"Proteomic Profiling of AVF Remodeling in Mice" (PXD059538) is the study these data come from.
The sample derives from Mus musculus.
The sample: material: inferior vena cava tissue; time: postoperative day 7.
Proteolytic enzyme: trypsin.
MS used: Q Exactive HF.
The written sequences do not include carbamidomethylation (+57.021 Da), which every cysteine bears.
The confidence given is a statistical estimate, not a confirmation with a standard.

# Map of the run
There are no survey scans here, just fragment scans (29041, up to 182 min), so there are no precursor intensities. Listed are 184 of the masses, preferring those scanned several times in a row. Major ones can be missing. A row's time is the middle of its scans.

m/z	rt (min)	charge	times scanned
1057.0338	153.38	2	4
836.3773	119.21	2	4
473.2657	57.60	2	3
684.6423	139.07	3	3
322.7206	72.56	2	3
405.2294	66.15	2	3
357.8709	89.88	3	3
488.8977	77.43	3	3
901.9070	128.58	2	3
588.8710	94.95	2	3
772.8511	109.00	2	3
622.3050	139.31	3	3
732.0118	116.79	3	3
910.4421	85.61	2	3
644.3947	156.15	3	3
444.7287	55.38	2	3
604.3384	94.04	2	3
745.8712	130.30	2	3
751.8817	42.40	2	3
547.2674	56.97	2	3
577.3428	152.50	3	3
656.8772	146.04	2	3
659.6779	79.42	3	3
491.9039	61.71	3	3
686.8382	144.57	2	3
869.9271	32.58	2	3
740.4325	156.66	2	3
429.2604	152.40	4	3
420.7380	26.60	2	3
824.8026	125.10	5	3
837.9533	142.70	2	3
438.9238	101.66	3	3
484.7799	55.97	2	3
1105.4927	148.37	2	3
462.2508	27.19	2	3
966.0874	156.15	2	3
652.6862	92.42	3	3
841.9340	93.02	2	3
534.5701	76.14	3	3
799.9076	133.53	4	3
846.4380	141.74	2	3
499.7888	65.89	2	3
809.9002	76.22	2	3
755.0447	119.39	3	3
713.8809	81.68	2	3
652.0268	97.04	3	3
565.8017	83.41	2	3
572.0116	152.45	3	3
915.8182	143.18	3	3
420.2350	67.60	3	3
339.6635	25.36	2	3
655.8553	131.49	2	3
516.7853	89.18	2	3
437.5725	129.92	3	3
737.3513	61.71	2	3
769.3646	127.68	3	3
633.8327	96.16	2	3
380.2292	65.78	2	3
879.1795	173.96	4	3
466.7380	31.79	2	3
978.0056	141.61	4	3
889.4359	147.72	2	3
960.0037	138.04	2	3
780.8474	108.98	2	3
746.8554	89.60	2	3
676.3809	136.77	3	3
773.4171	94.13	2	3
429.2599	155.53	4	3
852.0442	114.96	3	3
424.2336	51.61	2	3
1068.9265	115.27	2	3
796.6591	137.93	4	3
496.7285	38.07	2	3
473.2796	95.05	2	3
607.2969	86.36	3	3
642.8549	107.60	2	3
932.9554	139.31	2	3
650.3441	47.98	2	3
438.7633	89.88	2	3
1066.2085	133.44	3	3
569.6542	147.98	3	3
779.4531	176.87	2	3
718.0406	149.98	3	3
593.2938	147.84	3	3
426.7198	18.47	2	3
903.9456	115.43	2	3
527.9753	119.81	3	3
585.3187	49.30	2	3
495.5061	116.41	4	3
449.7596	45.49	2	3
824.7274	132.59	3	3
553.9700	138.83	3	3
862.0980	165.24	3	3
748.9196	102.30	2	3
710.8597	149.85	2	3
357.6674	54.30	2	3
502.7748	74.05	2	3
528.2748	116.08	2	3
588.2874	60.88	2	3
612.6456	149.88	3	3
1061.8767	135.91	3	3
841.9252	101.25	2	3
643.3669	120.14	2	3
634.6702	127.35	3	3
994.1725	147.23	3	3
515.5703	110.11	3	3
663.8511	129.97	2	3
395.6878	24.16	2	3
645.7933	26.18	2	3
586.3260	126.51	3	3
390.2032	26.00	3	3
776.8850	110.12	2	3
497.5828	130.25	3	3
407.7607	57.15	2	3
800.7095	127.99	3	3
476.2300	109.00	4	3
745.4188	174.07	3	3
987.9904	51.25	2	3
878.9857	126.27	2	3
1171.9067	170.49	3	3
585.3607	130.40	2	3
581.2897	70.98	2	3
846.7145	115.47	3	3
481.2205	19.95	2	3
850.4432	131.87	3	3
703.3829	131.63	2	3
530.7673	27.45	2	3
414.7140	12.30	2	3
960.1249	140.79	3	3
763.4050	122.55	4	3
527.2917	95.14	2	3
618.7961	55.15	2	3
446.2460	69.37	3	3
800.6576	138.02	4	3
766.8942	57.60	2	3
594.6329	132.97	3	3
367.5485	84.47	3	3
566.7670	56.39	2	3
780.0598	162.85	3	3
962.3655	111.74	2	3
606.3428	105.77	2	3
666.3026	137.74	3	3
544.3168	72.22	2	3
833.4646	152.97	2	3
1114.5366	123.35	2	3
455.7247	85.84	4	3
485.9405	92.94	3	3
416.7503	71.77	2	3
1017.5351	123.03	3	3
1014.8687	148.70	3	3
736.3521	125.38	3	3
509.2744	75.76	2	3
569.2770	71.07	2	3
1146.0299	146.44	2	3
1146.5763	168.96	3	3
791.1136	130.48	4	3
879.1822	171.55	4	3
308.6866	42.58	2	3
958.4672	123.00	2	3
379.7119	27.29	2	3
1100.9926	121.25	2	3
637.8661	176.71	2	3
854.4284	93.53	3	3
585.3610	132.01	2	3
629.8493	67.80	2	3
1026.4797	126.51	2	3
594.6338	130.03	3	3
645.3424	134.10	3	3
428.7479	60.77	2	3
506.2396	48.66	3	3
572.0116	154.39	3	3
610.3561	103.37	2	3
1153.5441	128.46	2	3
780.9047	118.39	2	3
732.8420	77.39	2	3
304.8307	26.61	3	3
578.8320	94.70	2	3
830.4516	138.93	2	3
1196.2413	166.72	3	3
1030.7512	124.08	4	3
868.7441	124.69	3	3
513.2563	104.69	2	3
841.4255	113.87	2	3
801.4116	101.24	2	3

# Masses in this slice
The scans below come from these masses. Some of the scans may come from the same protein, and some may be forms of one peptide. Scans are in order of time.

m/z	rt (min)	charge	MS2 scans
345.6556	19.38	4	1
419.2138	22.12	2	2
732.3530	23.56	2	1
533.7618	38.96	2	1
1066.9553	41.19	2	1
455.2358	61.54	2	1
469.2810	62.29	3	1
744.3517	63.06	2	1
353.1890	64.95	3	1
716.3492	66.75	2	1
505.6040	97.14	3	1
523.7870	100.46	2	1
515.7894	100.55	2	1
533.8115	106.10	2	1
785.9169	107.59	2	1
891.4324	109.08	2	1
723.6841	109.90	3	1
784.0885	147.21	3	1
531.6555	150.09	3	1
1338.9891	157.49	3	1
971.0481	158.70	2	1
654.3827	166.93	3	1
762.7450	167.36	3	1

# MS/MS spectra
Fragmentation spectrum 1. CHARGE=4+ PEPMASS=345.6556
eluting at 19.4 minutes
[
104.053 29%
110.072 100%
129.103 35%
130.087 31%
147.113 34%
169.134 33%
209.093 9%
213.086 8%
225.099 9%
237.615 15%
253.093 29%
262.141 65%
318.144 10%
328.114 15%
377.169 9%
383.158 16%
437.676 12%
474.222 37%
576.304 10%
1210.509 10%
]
Explained peaks:
mz,ion
147.113,y1 +K
262.141,y2 +D
377.169,y3 +D
474.222,y4 +P
237.615,y4^2+
129.103,y1-H2O
130.087,y1-NH3
213.086,int PD
225.099,int SH
253.093,int DH
328.114,int PDD
104.053,imm. M
110.072,imm. H
Assignment: LMDHGQSHPDDK
Estimated confidence: fairly confident
Next best: none close
From: MICOS complex subunit Mic27 (Apool, Q78IK4)

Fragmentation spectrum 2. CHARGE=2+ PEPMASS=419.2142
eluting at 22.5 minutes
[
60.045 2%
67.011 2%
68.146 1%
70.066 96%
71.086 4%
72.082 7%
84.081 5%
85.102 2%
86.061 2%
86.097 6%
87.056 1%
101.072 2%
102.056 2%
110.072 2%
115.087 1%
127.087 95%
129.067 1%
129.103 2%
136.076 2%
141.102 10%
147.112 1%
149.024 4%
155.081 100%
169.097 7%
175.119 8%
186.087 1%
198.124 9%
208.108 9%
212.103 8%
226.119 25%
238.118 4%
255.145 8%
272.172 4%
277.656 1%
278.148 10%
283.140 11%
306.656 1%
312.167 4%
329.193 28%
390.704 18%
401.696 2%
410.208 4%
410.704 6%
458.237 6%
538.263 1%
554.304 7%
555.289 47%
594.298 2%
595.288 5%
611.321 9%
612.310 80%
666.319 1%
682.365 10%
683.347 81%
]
Explained peaks:
mz,ion
175.119,y1 +R
272.172,y2 +P
329.193,y3 +G
458.237,y4 +E
555.289,y5 +P
278.148,y5^2+
612.310,y6 +G
306.656,y6^2+
390.704,y8^2+ +AP
129.067,b2 +GA
226.119,b3 +P
283.140,b4 +G
255.145,y2-NH3
312.167,y3-NH3
538.263,y5-NH3
594.298,y6-H2O
595.288,y6-NH3
208.108,b3-H2O
101.072,a2
198.124,a3
410.208,p-H2O^2+
410.704,p-NH3^2+
127.087,int PG-CO
141.102,int AP-CO
155.081,int PG
169.097,int AP
70.066,imm. P
102.056,imm. E
Assignment: GAPGPEGPR
Estimated confidence: tentative
Next best: GAPGEPGPR (doubtful)

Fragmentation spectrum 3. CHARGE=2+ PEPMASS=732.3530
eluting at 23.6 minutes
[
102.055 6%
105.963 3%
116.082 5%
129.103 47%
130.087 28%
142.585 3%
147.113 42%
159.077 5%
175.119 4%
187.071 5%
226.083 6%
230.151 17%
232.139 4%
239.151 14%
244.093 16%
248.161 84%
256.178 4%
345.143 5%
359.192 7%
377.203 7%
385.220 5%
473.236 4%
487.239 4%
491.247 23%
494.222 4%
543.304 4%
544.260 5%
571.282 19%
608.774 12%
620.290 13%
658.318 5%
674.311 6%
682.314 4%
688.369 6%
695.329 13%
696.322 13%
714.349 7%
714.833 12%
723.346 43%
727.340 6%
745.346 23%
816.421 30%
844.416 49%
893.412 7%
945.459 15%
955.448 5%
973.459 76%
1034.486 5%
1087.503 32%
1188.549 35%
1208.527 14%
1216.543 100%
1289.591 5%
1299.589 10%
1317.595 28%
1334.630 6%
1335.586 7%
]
Explained peaks:
mz,ion
147.113,y1 +K
248.161,y2 +T
377.203,y3 +E
491.247,y4 +N
620.290,y5 +E
893.412,y8 +SSV
1208.527,y11 +EGE
256.178,b2 +VR
385.220,b3 +E
571.282,b5 +GE
658.318,b6 +S
745.346,b7 +S
844.416,b8 +V
973.459,b9 +E
487.239,b9^2+
1087.503,b10 +N
544.260,b10^2+
1216.543,b11 +E
608.774,b11^2+
1317.595,b12 +T
129.103,y1-H2O
130.087,y1-NH3
230.151,y2-H2O
359.192,y3-H2O
473.236,y4-H2O
674.311,y12-NH3^2+
239.151,b2-NH3
727.340,b7-H2O
955.448,b9-H2O
1299.589,b12-H2O
816.421,a8
945.459,a9
1188.549,a11
1289.591,a12
723.346,p-H2O^2+
159.077,int EG-CO
187.071,int EG
226.083,int EN-H2O
244.093,int EN
345.143,int NET
102.055,imm. E
Assignment: VREGESSVENETK
Estimated confidence: confident
Next best: none close
From: Caveolae-associated protein 2 (Cavin2, Q63918)

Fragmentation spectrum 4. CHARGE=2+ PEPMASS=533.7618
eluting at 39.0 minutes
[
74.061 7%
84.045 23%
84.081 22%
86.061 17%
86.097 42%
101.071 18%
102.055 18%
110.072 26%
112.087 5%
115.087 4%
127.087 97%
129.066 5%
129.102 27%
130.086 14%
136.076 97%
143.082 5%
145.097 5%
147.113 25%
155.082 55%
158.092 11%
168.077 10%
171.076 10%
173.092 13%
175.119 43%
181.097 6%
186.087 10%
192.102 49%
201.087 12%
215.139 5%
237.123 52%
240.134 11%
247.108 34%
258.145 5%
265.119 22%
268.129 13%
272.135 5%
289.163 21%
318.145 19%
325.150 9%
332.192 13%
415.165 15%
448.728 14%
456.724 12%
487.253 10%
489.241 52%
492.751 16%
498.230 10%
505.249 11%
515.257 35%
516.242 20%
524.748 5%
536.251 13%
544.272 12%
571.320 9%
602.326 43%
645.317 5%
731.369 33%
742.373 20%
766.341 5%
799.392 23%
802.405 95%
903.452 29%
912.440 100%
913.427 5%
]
Explained peaks:
mz,ion
175.119,y1 +R
289.163,y2 +N
489.241,y4 +AE
602.326,y5 +I
731.369,y6 +E
802.405,y7 +A
903.452,y8 +T
265.119,b2 +YT
158.092,y1-NH3
272.135,y2-NH3
247.108,b2-H2O
318.145,b3-H2O
237.123,a2
145.097,int TA-CO
155.082,int TA-H2O
173.092,int TA
201.087,int AE
74.061,imm. T
84.045,imm. E-H2O
86.097,imm. L/I
102.055,imm. E
112.087,imm. R-NH3
136.076,imm. Y
Assignment: YTAEIAENR
Estimated confidence: confident
Next best: none close
From: Receptor-type tyrosine-protein phosphatase eta (Ptprj, Q64455)

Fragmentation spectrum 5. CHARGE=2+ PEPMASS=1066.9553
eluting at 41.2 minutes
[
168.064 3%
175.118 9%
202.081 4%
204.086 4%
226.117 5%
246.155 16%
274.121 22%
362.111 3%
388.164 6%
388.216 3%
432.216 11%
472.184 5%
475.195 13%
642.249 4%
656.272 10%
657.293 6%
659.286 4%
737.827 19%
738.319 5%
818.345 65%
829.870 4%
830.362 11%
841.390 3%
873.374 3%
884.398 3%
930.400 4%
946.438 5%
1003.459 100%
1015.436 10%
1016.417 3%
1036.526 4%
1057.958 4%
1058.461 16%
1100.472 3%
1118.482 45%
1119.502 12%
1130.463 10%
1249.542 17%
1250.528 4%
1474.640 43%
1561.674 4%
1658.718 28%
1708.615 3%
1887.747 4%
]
Explained peaks:
mz,ion
175.118,y1 +R
657.293,y5
1015.436,y8 +DKD
1130.463,y9 +D
1003.459,b9
1118.482,b10 +D
1561.674,y13-H2O
1100.472,b10-H2O
1057.958,p-H2O^2+
1058.461,p-NH3^2+
Assignment: LMDHGQSHPDDKDMYSTR
Estimated confidence: tentative
Next best: none close
From: MICOS complex subunit Mic27 (Apool, Q78IK4), if the peptide is right

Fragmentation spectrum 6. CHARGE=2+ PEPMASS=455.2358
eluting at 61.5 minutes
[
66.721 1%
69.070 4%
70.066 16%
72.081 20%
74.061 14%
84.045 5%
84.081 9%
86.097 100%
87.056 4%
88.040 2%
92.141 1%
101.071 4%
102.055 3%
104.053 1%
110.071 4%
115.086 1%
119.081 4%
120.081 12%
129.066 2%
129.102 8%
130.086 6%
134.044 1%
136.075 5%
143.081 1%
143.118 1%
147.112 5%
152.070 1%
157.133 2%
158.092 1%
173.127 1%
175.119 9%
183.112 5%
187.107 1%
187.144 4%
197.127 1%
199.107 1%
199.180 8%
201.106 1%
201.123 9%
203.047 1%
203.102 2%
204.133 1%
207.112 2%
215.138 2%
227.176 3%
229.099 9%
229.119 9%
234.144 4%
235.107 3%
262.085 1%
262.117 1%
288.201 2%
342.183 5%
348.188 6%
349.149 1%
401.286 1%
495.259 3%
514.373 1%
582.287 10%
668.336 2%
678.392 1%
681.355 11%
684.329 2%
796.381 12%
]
Explained peaks:
mz,ion
147.112,y1 +K
234.144,y2 +S
348.188,y3 +N
495.259,y4 +F
582.287,y5 +S
681.355,y6 +V
796.381,y7 +D
229.119,b2 +ID
129.102,y1-H2O
130.086,y1-NH3
201.123,a2
187.107,int VS
207.112,int SF-CO
235.107,int SF
262.117,int FN
349.149,int SFN
72.081,imm. V
84.081,imm. K-NH3
86.097,imm. L/I
87.056,imm. N
88.040,imm. D
120.081,imm. F
Assignment: IDVSFNSK
Estimated confidence: confident
Next best: none close
From: Nidogen-2 (Nid2, O88322)

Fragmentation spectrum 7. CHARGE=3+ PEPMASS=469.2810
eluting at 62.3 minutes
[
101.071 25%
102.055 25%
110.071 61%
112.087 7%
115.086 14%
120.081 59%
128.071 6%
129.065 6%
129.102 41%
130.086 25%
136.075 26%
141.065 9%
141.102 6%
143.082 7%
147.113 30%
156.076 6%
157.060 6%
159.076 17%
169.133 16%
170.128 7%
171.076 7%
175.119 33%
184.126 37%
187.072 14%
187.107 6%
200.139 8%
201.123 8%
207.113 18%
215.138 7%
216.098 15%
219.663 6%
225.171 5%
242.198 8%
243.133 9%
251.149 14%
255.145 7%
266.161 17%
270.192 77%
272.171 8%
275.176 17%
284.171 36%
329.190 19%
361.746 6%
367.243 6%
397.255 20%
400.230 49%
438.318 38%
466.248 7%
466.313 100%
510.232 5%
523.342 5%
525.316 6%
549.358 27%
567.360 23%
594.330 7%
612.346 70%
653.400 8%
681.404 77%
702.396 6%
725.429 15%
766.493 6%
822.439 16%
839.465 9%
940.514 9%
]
Explained peaks:
mz,ion
147.113,y1 +K
284.171,y2 +H
397.255,y3 +L
525.316,y4 +Q
612.346,y5 +S
725.429,y6 +L
839.465,y7 +N
940.514,y8 +T
270.192,b2 +RI
367.243,b3 +P
184.126,b3^2+
466.313,b4 +V
567.360,b5 +T
681.404,b6 +N
129.102,y1-H2O
130.086,y1-NH3
266.161,y2-H2O
594.330,y5-H2O
822.439,y7-NH3
175.119,b3-H2O^2+
275.176,b5-H2O^2+
242.198,a2
438.318,a4
201.123,int VT
216.098,int TN
251.149,int LH
101.071,imm. Q
110.071,imm. H
112.087,imm. R-NH3
Assignment: RIPVTNLSQLHK
Estimated confidence: confident
Next best: none close
From: Receptor-type tyrosine-protein phosphatase eta (Ptprj, Q64455)

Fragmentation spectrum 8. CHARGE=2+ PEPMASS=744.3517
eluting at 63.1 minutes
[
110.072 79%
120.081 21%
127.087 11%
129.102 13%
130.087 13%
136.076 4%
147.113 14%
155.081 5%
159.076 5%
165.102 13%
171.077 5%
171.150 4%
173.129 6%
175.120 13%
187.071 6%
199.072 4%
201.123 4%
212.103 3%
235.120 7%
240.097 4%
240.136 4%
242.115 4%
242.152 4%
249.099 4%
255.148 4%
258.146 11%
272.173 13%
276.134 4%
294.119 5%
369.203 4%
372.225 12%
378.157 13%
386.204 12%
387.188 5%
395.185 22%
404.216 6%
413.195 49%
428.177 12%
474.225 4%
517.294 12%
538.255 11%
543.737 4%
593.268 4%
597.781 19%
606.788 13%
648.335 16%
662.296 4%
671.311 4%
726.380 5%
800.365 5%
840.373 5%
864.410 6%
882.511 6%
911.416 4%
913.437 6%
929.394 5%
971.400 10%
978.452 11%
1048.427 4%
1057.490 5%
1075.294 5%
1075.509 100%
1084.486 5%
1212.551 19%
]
Explained peaks:
mz,ion
147.113,y1 +K
404.216,y3 +QE
517.294,y4 +L
648.335,y5 +M
864.410,y7 +TD
978.452,y8 +N
1075.509,y9 +P
538.255,y9^2+
276.134,b2 +FQ
413.195,b3 +H
840.373,b7
971.400,b8 +M
1084.486,b9 +L
1212.551,b10 +Q
606.788,b10^2+
671.311,b11^2+ +E
129.102,y1-H2O
130.087,y1-NH3
258.146,y2-H2O
386.204,y3-H2O
387.188,y3-NH3
1057.490,y9-H2O
395.185,b3-H2O
597.781,b10-H2O^2+
662.296,b11-H2O^2+
212.103,int PN
235.120,int HP
242.152,int LQ
428.177,int PNTD
110.072,imm. H
120.081,imm. F
Assignment: FQHPNTDMLQEK
Estimated confidence: confident
Next best: none close
From: Caveolae-associated protein 2 (Cavin2, Q63918)

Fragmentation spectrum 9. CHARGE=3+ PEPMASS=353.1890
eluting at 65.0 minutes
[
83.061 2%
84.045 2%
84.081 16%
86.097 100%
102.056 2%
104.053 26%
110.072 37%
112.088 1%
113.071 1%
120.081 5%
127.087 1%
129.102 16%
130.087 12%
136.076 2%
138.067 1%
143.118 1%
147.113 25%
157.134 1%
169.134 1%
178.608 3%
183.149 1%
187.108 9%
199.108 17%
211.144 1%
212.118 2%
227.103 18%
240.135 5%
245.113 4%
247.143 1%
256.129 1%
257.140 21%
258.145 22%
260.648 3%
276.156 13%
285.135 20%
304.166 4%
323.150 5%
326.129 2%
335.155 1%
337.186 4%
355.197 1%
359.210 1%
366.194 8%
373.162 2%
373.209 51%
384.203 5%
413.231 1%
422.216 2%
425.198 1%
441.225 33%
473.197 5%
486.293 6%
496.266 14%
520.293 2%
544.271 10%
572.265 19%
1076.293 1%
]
Explained peaks:
mz,ion
147.113,y1 +K
276.156,y2 +E
373.209,y3 +P
187.108,y3^2+
486.293,y4 +L
285.135,b2 +HF
384.203,b3 +V
441.225,b4 +G
572.265,b5 +M
129.102,y1-H2O
130.087,y1-NH3
258.145,y2-H2O
355.197,y3-H2O
366.194,b3-H2O
257.140,a2
413.231,a4
544.271,a5
183.149,int LP-CO
199.108,int PE-CO
211.144,int LP
227.103,int PE
247.143,int FV
304.166,int FVG
84.045,imm. E-H2O
84.081,imm. K-NH3
86.097,imm. L/I
102.056,imm. E
104.053,imm. M
110.072,imm. H
120.081,imm. F
Assignment: HFVGMLPEK
Estimated confidence: confident
Next best: none close
From: Destrin (Dstn, Q9R0P5)

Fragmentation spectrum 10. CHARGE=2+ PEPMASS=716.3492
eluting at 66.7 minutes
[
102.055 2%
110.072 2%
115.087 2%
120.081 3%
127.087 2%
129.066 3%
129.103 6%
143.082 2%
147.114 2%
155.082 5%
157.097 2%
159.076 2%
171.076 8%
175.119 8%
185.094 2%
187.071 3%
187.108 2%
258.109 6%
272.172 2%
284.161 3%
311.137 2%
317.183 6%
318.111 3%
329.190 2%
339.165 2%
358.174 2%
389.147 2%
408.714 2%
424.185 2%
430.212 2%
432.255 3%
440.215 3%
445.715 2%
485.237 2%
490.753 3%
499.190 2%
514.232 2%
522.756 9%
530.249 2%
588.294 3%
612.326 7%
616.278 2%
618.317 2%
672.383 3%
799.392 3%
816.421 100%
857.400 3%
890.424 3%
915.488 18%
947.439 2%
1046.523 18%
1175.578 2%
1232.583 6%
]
Explained peaks:
mz,ion
175.119,y1 +R
432.255,y4 +SGL
618.317,y6 +GE
816.421,y8 +PT
408.714,y8^2+
915.488,y9 +V
1046.523,y10 +M
1175.578,y11 +E
588.294,y11^2+
1232.583,y12 +G
129.066,b2 +GA
616.278,b7
799.392,y8-NH3
499.190,b6-H2O
115.087,int AA-CO
143.082,int AA
159.076,int TG
187.071,int GE
258.109,int AGE
318.111,int GEM
389.147,int AGEM
102.055,imm. E
Assignment: GAAGEMVPTGESGLR
Estimated confidence: confident
Next best: none close
From: Transmembrane protein 40 (Tmem40, Q4FJU9)

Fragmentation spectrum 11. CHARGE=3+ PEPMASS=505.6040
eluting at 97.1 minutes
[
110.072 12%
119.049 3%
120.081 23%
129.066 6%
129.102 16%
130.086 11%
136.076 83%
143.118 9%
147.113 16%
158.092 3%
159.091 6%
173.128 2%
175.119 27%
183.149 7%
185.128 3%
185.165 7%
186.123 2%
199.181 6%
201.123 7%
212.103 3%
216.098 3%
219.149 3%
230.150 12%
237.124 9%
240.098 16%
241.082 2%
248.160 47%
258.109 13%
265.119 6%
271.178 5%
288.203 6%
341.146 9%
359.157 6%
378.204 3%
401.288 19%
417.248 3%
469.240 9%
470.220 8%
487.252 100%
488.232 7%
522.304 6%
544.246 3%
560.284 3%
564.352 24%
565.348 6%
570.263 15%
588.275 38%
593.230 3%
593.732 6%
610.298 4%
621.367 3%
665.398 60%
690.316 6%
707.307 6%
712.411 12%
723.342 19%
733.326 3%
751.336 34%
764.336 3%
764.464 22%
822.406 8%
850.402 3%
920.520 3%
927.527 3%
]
Explained peaks:
mz,ion
175.119,y1 +R
288.203,y2 +I
401.288,y3 +L
564.352,y4 +Y
665.398,y5 +T
764.464,y6 +V
927.527,y7 +Y
588.275,b6
751.336,b7 +Y
850.402,b8 +V
158.092,y1-NH3
271.178,y2-NH3
570.263,b6-H2O
733.326,b7-H2O
723.342,a7
822.406,a8
129.066,int GA
173.128,int VT-CO
201.123,int VT
216.098,int GAS
237.124,int TY-CO
265.119,int TY
378.204,int TYL
136.076,imm. Y
Assignment: RGASDTYVTYLIR
Estimated confidence: confident
Next best: none close
From: Receptor-type tyrosine-protein phosphatase eta (Ptprj, Q64455)

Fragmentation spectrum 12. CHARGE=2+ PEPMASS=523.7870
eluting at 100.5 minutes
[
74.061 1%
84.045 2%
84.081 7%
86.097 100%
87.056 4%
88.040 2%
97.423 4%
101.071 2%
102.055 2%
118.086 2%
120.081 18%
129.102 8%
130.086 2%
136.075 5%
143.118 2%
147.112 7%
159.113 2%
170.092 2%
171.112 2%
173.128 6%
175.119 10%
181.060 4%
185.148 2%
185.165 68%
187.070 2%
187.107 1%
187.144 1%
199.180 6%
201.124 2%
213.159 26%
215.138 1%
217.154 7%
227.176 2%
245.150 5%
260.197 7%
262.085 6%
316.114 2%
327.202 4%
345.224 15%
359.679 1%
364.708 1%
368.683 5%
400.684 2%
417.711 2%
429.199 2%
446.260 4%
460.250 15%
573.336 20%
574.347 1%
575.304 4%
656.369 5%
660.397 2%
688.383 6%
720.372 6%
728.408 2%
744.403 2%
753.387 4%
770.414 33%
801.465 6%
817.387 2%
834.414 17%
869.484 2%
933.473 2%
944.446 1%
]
Explained peaks:
mz,ion
175.119,y1 +R
345.224,y3 +AV
460.250,y4 +D
573.336,y5 +L
720.372,y6 +M[+15.9949]
834.414,y7 +N
417.711,y7^2+
933.473,y8 +V
213.159,b2 +LV
327.202,b3 +N
656.369,y6-CH4SO
770.414,y7-CH4SO
817.387,y7-NH3
869.484,y8-CH4SO
185.165,a2
143.118,int AV-CO
171.112,int AV
187.070,int DA
262.085,int NM[+15.9949]
86.097,imm. L/I
87.056,imm. N
88.040,imm. D
Assignment: LVNM[+15.9949]LDAVR
Estimated confidence: confident
Next best: none close
From: Caveolae-associated protein 2 (Cavin2, Q63918)

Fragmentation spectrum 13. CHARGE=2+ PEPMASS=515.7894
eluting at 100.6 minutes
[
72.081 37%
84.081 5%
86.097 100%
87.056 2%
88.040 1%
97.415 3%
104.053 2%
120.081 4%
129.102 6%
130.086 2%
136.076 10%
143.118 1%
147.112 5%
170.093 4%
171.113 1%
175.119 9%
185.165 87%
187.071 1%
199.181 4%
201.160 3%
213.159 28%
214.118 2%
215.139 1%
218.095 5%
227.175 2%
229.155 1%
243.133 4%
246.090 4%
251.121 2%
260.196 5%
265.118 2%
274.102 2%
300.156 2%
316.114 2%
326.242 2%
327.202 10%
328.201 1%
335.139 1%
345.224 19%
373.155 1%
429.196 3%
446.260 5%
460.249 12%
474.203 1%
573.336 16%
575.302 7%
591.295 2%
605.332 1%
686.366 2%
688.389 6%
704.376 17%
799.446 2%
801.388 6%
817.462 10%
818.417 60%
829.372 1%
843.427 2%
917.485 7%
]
Against scan 12, this peptide measures about 16.00 Da lighter. Shared peaks include scan 12's b2, b3, y1, y3, y4 and y5. Shifted by that mass: that scan's y6 to 704.376, y7 to 818.417, y8 to 917.485.
Explained peaks:
mz,ion
175.119,y1 +R
345.224,y3 +AV
460.249,y4 +D
573.336,y5 +L
704.376,y6 +M
818.417,y7 +N
917.485,y8 +V
213.159,b2 +LV
327.202,b3 +N
328.201,y3-NH3
801.388,y7-NH3
185.165,a2
143.118,int AV-CO
171.113,int AV
187.071,int DA
214.118,int VN
218.095,int NM-CO
246.090,int NM
300.156,int LDA
474.203,int NMLD
72.081,imm. V
86.097,imm. L/I
87.056,imm. N
88.040,imm. D
104.053,imm. M
Assignment: LVNMLDAVR
Estimated confidence: confident
Next best: none close
From: Caveolae-associated protein 2 (Cavin2, Q63918)

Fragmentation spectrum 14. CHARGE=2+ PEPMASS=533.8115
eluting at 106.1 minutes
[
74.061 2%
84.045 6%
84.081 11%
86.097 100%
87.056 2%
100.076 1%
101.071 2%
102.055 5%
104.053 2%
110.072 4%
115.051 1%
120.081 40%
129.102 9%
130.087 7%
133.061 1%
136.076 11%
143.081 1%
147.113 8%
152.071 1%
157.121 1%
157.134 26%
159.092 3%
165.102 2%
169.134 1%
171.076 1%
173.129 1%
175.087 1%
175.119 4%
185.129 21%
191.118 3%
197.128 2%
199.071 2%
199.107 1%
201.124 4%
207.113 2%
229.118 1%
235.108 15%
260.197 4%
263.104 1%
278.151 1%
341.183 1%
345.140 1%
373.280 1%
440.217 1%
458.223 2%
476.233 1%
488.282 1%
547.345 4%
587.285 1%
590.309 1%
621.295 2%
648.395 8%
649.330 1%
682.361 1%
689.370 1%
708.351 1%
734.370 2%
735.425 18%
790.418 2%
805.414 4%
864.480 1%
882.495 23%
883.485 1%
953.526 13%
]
Explained peaks:
mz,ion
147.113,y1 +K
260.197,y2 +L
373.280,y3 +L
547.345,y5 +SS
648.395,y6 +T
735.425,y7 +S
882.495,y8 +F
953.526,y9 +A
185.129,b2 +IA
129.102,y1-H2O
130.087,y1-NH3
864.480,y8-H2O
157.134,a2
173.129,int SL-CO
201.124,int SL
207.113,int FS-CO
235.108,int FS
74.061,imm. T
84.081,imm. K-NH3
86.097,imm. L/I
120.081,imm. F
Assignment: IAFSTSSLLK
Estimated confidence: confident
Next best: none close
From: Acyl-coenzyme A thioesterase 9, mitochondrial (Acot9, Q9R0X4) (or a close relative)

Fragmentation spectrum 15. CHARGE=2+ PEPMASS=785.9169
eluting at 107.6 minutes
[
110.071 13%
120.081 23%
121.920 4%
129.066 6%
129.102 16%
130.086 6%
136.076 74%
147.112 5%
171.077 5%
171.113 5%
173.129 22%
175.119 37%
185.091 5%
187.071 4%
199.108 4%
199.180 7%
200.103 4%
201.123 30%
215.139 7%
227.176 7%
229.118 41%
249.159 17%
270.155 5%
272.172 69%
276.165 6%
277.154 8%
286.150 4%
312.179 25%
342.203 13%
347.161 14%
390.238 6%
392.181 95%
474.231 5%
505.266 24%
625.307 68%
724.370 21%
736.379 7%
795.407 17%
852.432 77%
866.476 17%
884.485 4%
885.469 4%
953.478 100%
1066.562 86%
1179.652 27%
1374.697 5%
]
Explained peaks:
mz,ion
175.119,y1 +R
312.179,y2 +H
625.307,y5 +PSE
724.370,y6 +V
795.407,y7 +A
852.432,y8 +G
953.478,y9 +T
1066.562,y10 +L
1179.652,y11 +I
229.118,b2 +DL
392.181,b3 +Y
505.266,b4 +I
201.123,a2
129.066,int GA
171.113,int AV
185.091,int PS
199.180,int IL-CO
215.139,int LT
227.176,int IL
249.159,int LY-CO
277.154,int LY
390.238,int LYI
110.071,imm. H
136.076,imm. Y
Assignment: DLYILTGAVPSEHR
Estimated confidence: confident
Next best: none close
From: Endonuclease domain-containing 1 protein (Endod1, Q8C522)

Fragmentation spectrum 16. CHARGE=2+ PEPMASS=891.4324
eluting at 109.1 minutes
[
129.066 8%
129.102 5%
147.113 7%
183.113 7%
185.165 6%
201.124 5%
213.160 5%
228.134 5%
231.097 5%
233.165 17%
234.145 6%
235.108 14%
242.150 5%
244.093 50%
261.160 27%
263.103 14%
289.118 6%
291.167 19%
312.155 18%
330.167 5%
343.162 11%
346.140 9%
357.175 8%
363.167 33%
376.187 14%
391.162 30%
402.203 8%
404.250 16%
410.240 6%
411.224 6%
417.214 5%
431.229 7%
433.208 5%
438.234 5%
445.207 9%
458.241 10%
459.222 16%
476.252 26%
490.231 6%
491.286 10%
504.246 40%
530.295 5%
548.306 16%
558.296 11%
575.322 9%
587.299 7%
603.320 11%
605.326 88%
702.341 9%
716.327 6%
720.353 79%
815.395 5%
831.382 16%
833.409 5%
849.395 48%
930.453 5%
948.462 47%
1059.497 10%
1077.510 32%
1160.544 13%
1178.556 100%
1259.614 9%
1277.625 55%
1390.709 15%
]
Explained peaks: nothing assigned
Assignment: no confident match

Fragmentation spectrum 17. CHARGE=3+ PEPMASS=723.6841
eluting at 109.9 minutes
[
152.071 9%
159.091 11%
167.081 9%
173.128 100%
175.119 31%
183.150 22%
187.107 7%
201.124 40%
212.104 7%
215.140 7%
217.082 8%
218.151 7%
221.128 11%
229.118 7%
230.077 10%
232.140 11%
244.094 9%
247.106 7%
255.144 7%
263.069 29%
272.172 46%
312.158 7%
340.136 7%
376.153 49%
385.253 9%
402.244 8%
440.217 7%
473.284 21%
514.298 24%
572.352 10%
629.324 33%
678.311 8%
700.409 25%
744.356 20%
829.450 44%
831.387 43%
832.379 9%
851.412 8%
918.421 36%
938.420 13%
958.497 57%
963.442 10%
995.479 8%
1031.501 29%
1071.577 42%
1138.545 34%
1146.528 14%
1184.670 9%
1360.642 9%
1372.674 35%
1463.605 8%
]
Explained peaks:
mz,ion
175.119,y1 +R
272.172,y2 +P
385.253,y3 +L
514.298,y4 +E
629.324,y5 +D
744.356,y6 +D
831.387,y7 +S
918.421,y8 +S
1031.501,y9 +L
1146.528,y10 +D
201.124,b2 +SL
1138.545,b10
255.144,y2-NH3
312.158,b3-H2O
173.128,a2
215.140,int TL
229.118,int DL
Assignment: SLEETLHNVDLSSDDELPR
Estimated confidence: confident
Next best: none close
From: Caveolae-associated protein 2 (Cavin2, Q63918)

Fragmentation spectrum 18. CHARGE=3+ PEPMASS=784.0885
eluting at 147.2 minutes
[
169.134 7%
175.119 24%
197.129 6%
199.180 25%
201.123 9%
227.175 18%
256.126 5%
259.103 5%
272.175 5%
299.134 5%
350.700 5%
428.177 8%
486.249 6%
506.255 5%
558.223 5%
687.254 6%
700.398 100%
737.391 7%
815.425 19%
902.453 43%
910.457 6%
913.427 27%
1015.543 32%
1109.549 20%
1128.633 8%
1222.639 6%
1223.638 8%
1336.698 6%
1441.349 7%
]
Explained peaks:
mz,ion
175.119,y1 +R
700.398,y6
350.700,y6^2+
815.425,y7 +D
902.453,y8 +S
1015.543,y9 +L
1128.633,y10 +L
227.175,b2 +LI
913.427,b9
1109.549,b11 +PV
1222.639,b12 +L
199.180,a2
169.134,int PV-CO
197.129,int PV
201.123,int IS
299.134,int PSN
428.177,int PSNE
1223.638,b12 13C
Assignment: LISGDPSNEPVLLLSDPTLVDR
Estimated confidence: fairly confident
Next best: none close
From: Collagen alpha-1(XXVIII) chain (Col28a1, Q2UY11)

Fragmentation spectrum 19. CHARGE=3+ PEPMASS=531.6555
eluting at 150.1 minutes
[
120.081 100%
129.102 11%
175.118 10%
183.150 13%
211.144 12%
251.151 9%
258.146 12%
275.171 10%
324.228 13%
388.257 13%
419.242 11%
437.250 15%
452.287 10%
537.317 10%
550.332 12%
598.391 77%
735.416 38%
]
Explained peaks:
mz,ion
275.171,y2 +QK
388.257,y3 +L
598.391,y5 +PL
251.151,b2 +IH
437.250,b4 +SV
550.332,b5 +L
735.416,b7 +QG
129.102,y1-H2O
258.146,y2-NH3
419.242,b4-H2O
183.150,int IP-CO
211.144,int IP
324.228,int IPL
452.287,int PLLQ
120.081,imm. F
Assignment: IHSVLQGFIPLLQK
Estimated confidence: confident
Next best: none close
From: Transmembrane protein 40 (Tmem40, Q4FJU9)

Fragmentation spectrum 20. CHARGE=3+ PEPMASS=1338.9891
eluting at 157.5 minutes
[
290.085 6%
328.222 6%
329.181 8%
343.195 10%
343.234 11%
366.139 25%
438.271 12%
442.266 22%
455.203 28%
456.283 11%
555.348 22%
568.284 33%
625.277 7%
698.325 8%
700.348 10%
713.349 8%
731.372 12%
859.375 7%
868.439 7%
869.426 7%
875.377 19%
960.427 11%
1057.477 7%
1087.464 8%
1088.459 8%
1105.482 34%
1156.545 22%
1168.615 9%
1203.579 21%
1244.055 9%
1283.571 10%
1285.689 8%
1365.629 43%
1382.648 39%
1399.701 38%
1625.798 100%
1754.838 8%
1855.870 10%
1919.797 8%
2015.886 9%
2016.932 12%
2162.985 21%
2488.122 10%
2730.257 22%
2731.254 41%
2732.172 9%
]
Explained peaks:
mz,ion
343.234,y3 +VPK
731.372,y6 +CEV
868.439,y7 +H
1203.579,y10 +TSF
1399.701,y12 +PV
700.348,y12^2+
1625.798,y14 +PE
1754.838,y15 +E
1855.870,y16 +T
2015.886,y17 +C
2162.985,y18 +F
2730.257,y23
1365.629,y23^2+
328.222,b3 +ILT
456.283,b4 +Q
555.348,b5 +V
1285.689,b13
438.271,b4-H2O
1168.615,b12-H2O
329.181,int TQV
343.195,int LTQ
442.266,int LTQV
455.203,int PGWN
568.284,int PGWNL
2731.254,y23 13C
Assignment: ILTQVGDGTTSLVPGWNLFCTEPEPVTSFHCEVVPK
Estimated confidence: fairly confident
Next best: none close
From: Receptor-type tyrosine-protein phosphatase eta (Ptprj, Q64455)

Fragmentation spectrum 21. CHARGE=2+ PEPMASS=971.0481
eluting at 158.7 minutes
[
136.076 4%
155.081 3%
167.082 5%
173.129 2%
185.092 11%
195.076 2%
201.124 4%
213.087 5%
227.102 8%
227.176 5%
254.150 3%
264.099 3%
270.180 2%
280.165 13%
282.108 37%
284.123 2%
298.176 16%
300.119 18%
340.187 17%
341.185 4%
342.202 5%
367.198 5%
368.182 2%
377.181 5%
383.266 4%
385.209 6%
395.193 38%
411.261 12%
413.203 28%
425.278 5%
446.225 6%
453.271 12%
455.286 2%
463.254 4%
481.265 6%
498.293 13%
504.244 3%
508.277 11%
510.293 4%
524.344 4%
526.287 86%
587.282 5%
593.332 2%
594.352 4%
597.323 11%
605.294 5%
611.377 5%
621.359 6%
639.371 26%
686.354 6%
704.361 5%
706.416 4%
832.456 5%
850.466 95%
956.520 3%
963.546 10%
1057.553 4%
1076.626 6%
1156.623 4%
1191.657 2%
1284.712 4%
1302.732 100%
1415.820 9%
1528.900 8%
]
Explained peaks:
mz,ion
510.293,y4
597.323,y5 +S
850.466,y8 +PGV
963.546,y9 +I
1076.626,y10 +L
1302.732,y12 +PE
1415.820,y13 +I
1528.900,y14 +L
213.087,b2 +DP
300.119,b3 +S
413.203,b4 +I
526.287,b5 +L
639.371,b6 +I
832.456,y8-H2O
1284.712,y12-H2O
195.076,b2-H2O
282.108,b3-H2O
395.193,b4-H2O
508.277,b5-H2O
621.359,b6-H2O
185.092,a2
385.209,a4
498.293,a5
611.377,a6
155.081,int PG
173.129,int SI-CO
201.124,int SI
227.102,int PE
227.176,int IL
254.150,int PGV
280.165,int PSI-H2O
298.176,int PSI
340.187,int IPE
411.261,int PSIL
453.271,int LIPE
504.244,int PGVSY
524.344,int PSILI
605.294,int PGVSYT
136.076,imm. Y
Assignment: DPSILIPELIPGVSYTVK
Estimated confidence: confident
Next best: none close
From: Receptor-type tyrosine-protein phosphatase eta (Ptprj, Q64455)

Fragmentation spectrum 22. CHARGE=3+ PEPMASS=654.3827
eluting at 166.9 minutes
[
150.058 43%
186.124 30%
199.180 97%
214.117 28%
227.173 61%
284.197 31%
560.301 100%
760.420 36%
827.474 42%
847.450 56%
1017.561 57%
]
Explained peaks:
mz,ion
560.301,y5
760.420,y7 +TV
847.450,y8 +S
1017.561,y10 +GL
227.173,b2 +IL
284.197,b3 +G
199.180,a2
186.124,int VN-CO
214.117,int VN
Assignment: ILGISFITVGLSTVVNEAK
Estimated confidence: fairly confident
Next best: none close
From: Collagen alpha-1(XXVIII) chain (Col28a1, Q2UY11)

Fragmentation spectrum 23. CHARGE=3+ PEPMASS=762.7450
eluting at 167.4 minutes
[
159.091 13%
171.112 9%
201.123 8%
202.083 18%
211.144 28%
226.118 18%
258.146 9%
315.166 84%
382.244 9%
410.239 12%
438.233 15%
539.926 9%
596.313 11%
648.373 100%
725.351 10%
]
Explained peaks:
mz,ion
438.233,y3 +YQK
648.373,y5 +PL
202.083,b2 +NS
315.166,b3 +L
258.146,y2-NH3
410.239,b4-H2O
171.112,int GL
201.123,int SL
211.144,int IP
226.118,int PAG
159.091,imm. W
Assignment: NSLIPAGLAWEEMLLPLYQK
Estimated confidence: tentative
Next best: none close
From: Glucoside xylosyltransferase 2 (Gxylt2, Q810K9), if the peptide is right

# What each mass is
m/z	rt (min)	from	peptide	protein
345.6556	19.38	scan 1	LMDHGQSHPDDK	Apool
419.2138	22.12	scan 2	GAPGPEGPR (uncertain)	-
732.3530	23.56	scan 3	VREGESSVENETK	Cavin2
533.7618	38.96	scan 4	YTAEIAENR	Ptprj
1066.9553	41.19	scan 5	LMDHGQSHPDDKDMYSTR (uncertain)	Apool, if the peptide is right
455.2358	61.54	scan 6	IDVSFNSK	Nid2
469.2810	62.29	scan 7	RIPVTNLSQLHK	Ptprj
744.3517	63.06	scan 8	FQHPNTDMLQEK	Cavin2
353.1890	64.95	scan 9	HFVGMLPEK	Dstn
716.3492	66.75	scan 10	GAAGEMVPTGESGLR	Tmem40
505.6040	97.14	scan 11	RGASDTYVTYLIR	Ptprj
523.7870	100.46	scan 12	LVNM[+15.9949]LDAVR	Cavin2
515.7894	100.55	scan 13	LVNMLDAVR	Cavin2
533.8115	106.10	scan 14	IAFSTSSLLK	Acot9 (or a close relative)
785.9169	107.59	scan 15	DLYILTGAVPSEHR	Endod1
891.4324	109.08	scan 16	not assigned	-
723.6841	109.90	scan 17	SLEETLHNVDLSSDDELPR	Cavin2
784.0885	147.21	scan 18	LISGDPSNEPVLLLSDPTLVDR	Col28a1
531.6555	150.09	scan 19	IHSVLQGFIPLLQK	Tmem40
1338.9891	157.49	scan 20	ILTQVGDGTTSLVPGWNLFCTEPEPVTSFHCEVVPK	Ptprj
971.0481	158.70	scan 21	DPSILIPELIPGVSYTVK	Ptprj
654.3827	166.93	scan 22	ILGISFITVGLSTVVNEAK	Col28a1
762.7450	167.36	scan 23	NSLIPAGLAWEEMLLPLYQK (uncertain)	Gxylt2, if the peptide is right

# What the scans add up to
- Scans 3, 8, 12, 13 and 17: 4 peptides of Caveolae-associated protein 2 (Cavin2, Q63918). These scans cover residues 11-22, 65-73, 192-210 and 302-314 of its 418 residues.
- Scans 4, 7, 11, 20 and 21: 5 peptides of Receptor-type tyrosine-protein phosphatase eta (Ptprj, Q64455). These scans cover residues 202-213, 580-633, 777-789 and 959-967 of its 1238 residues.
- Scans 10 and 19: 2 peptides of Transmembrane protein 40 (Tmem40, Q4FJU9). These scans cover residues 111-125 and 202-215 of its 225 residues.
- Scans 18 and 22: 2 peptides of Collagen alpha-1(XXVIII) chain (Col28a1, Q2UY11). These scans cover residues 180-198 and 201-222 of its 1141 residues.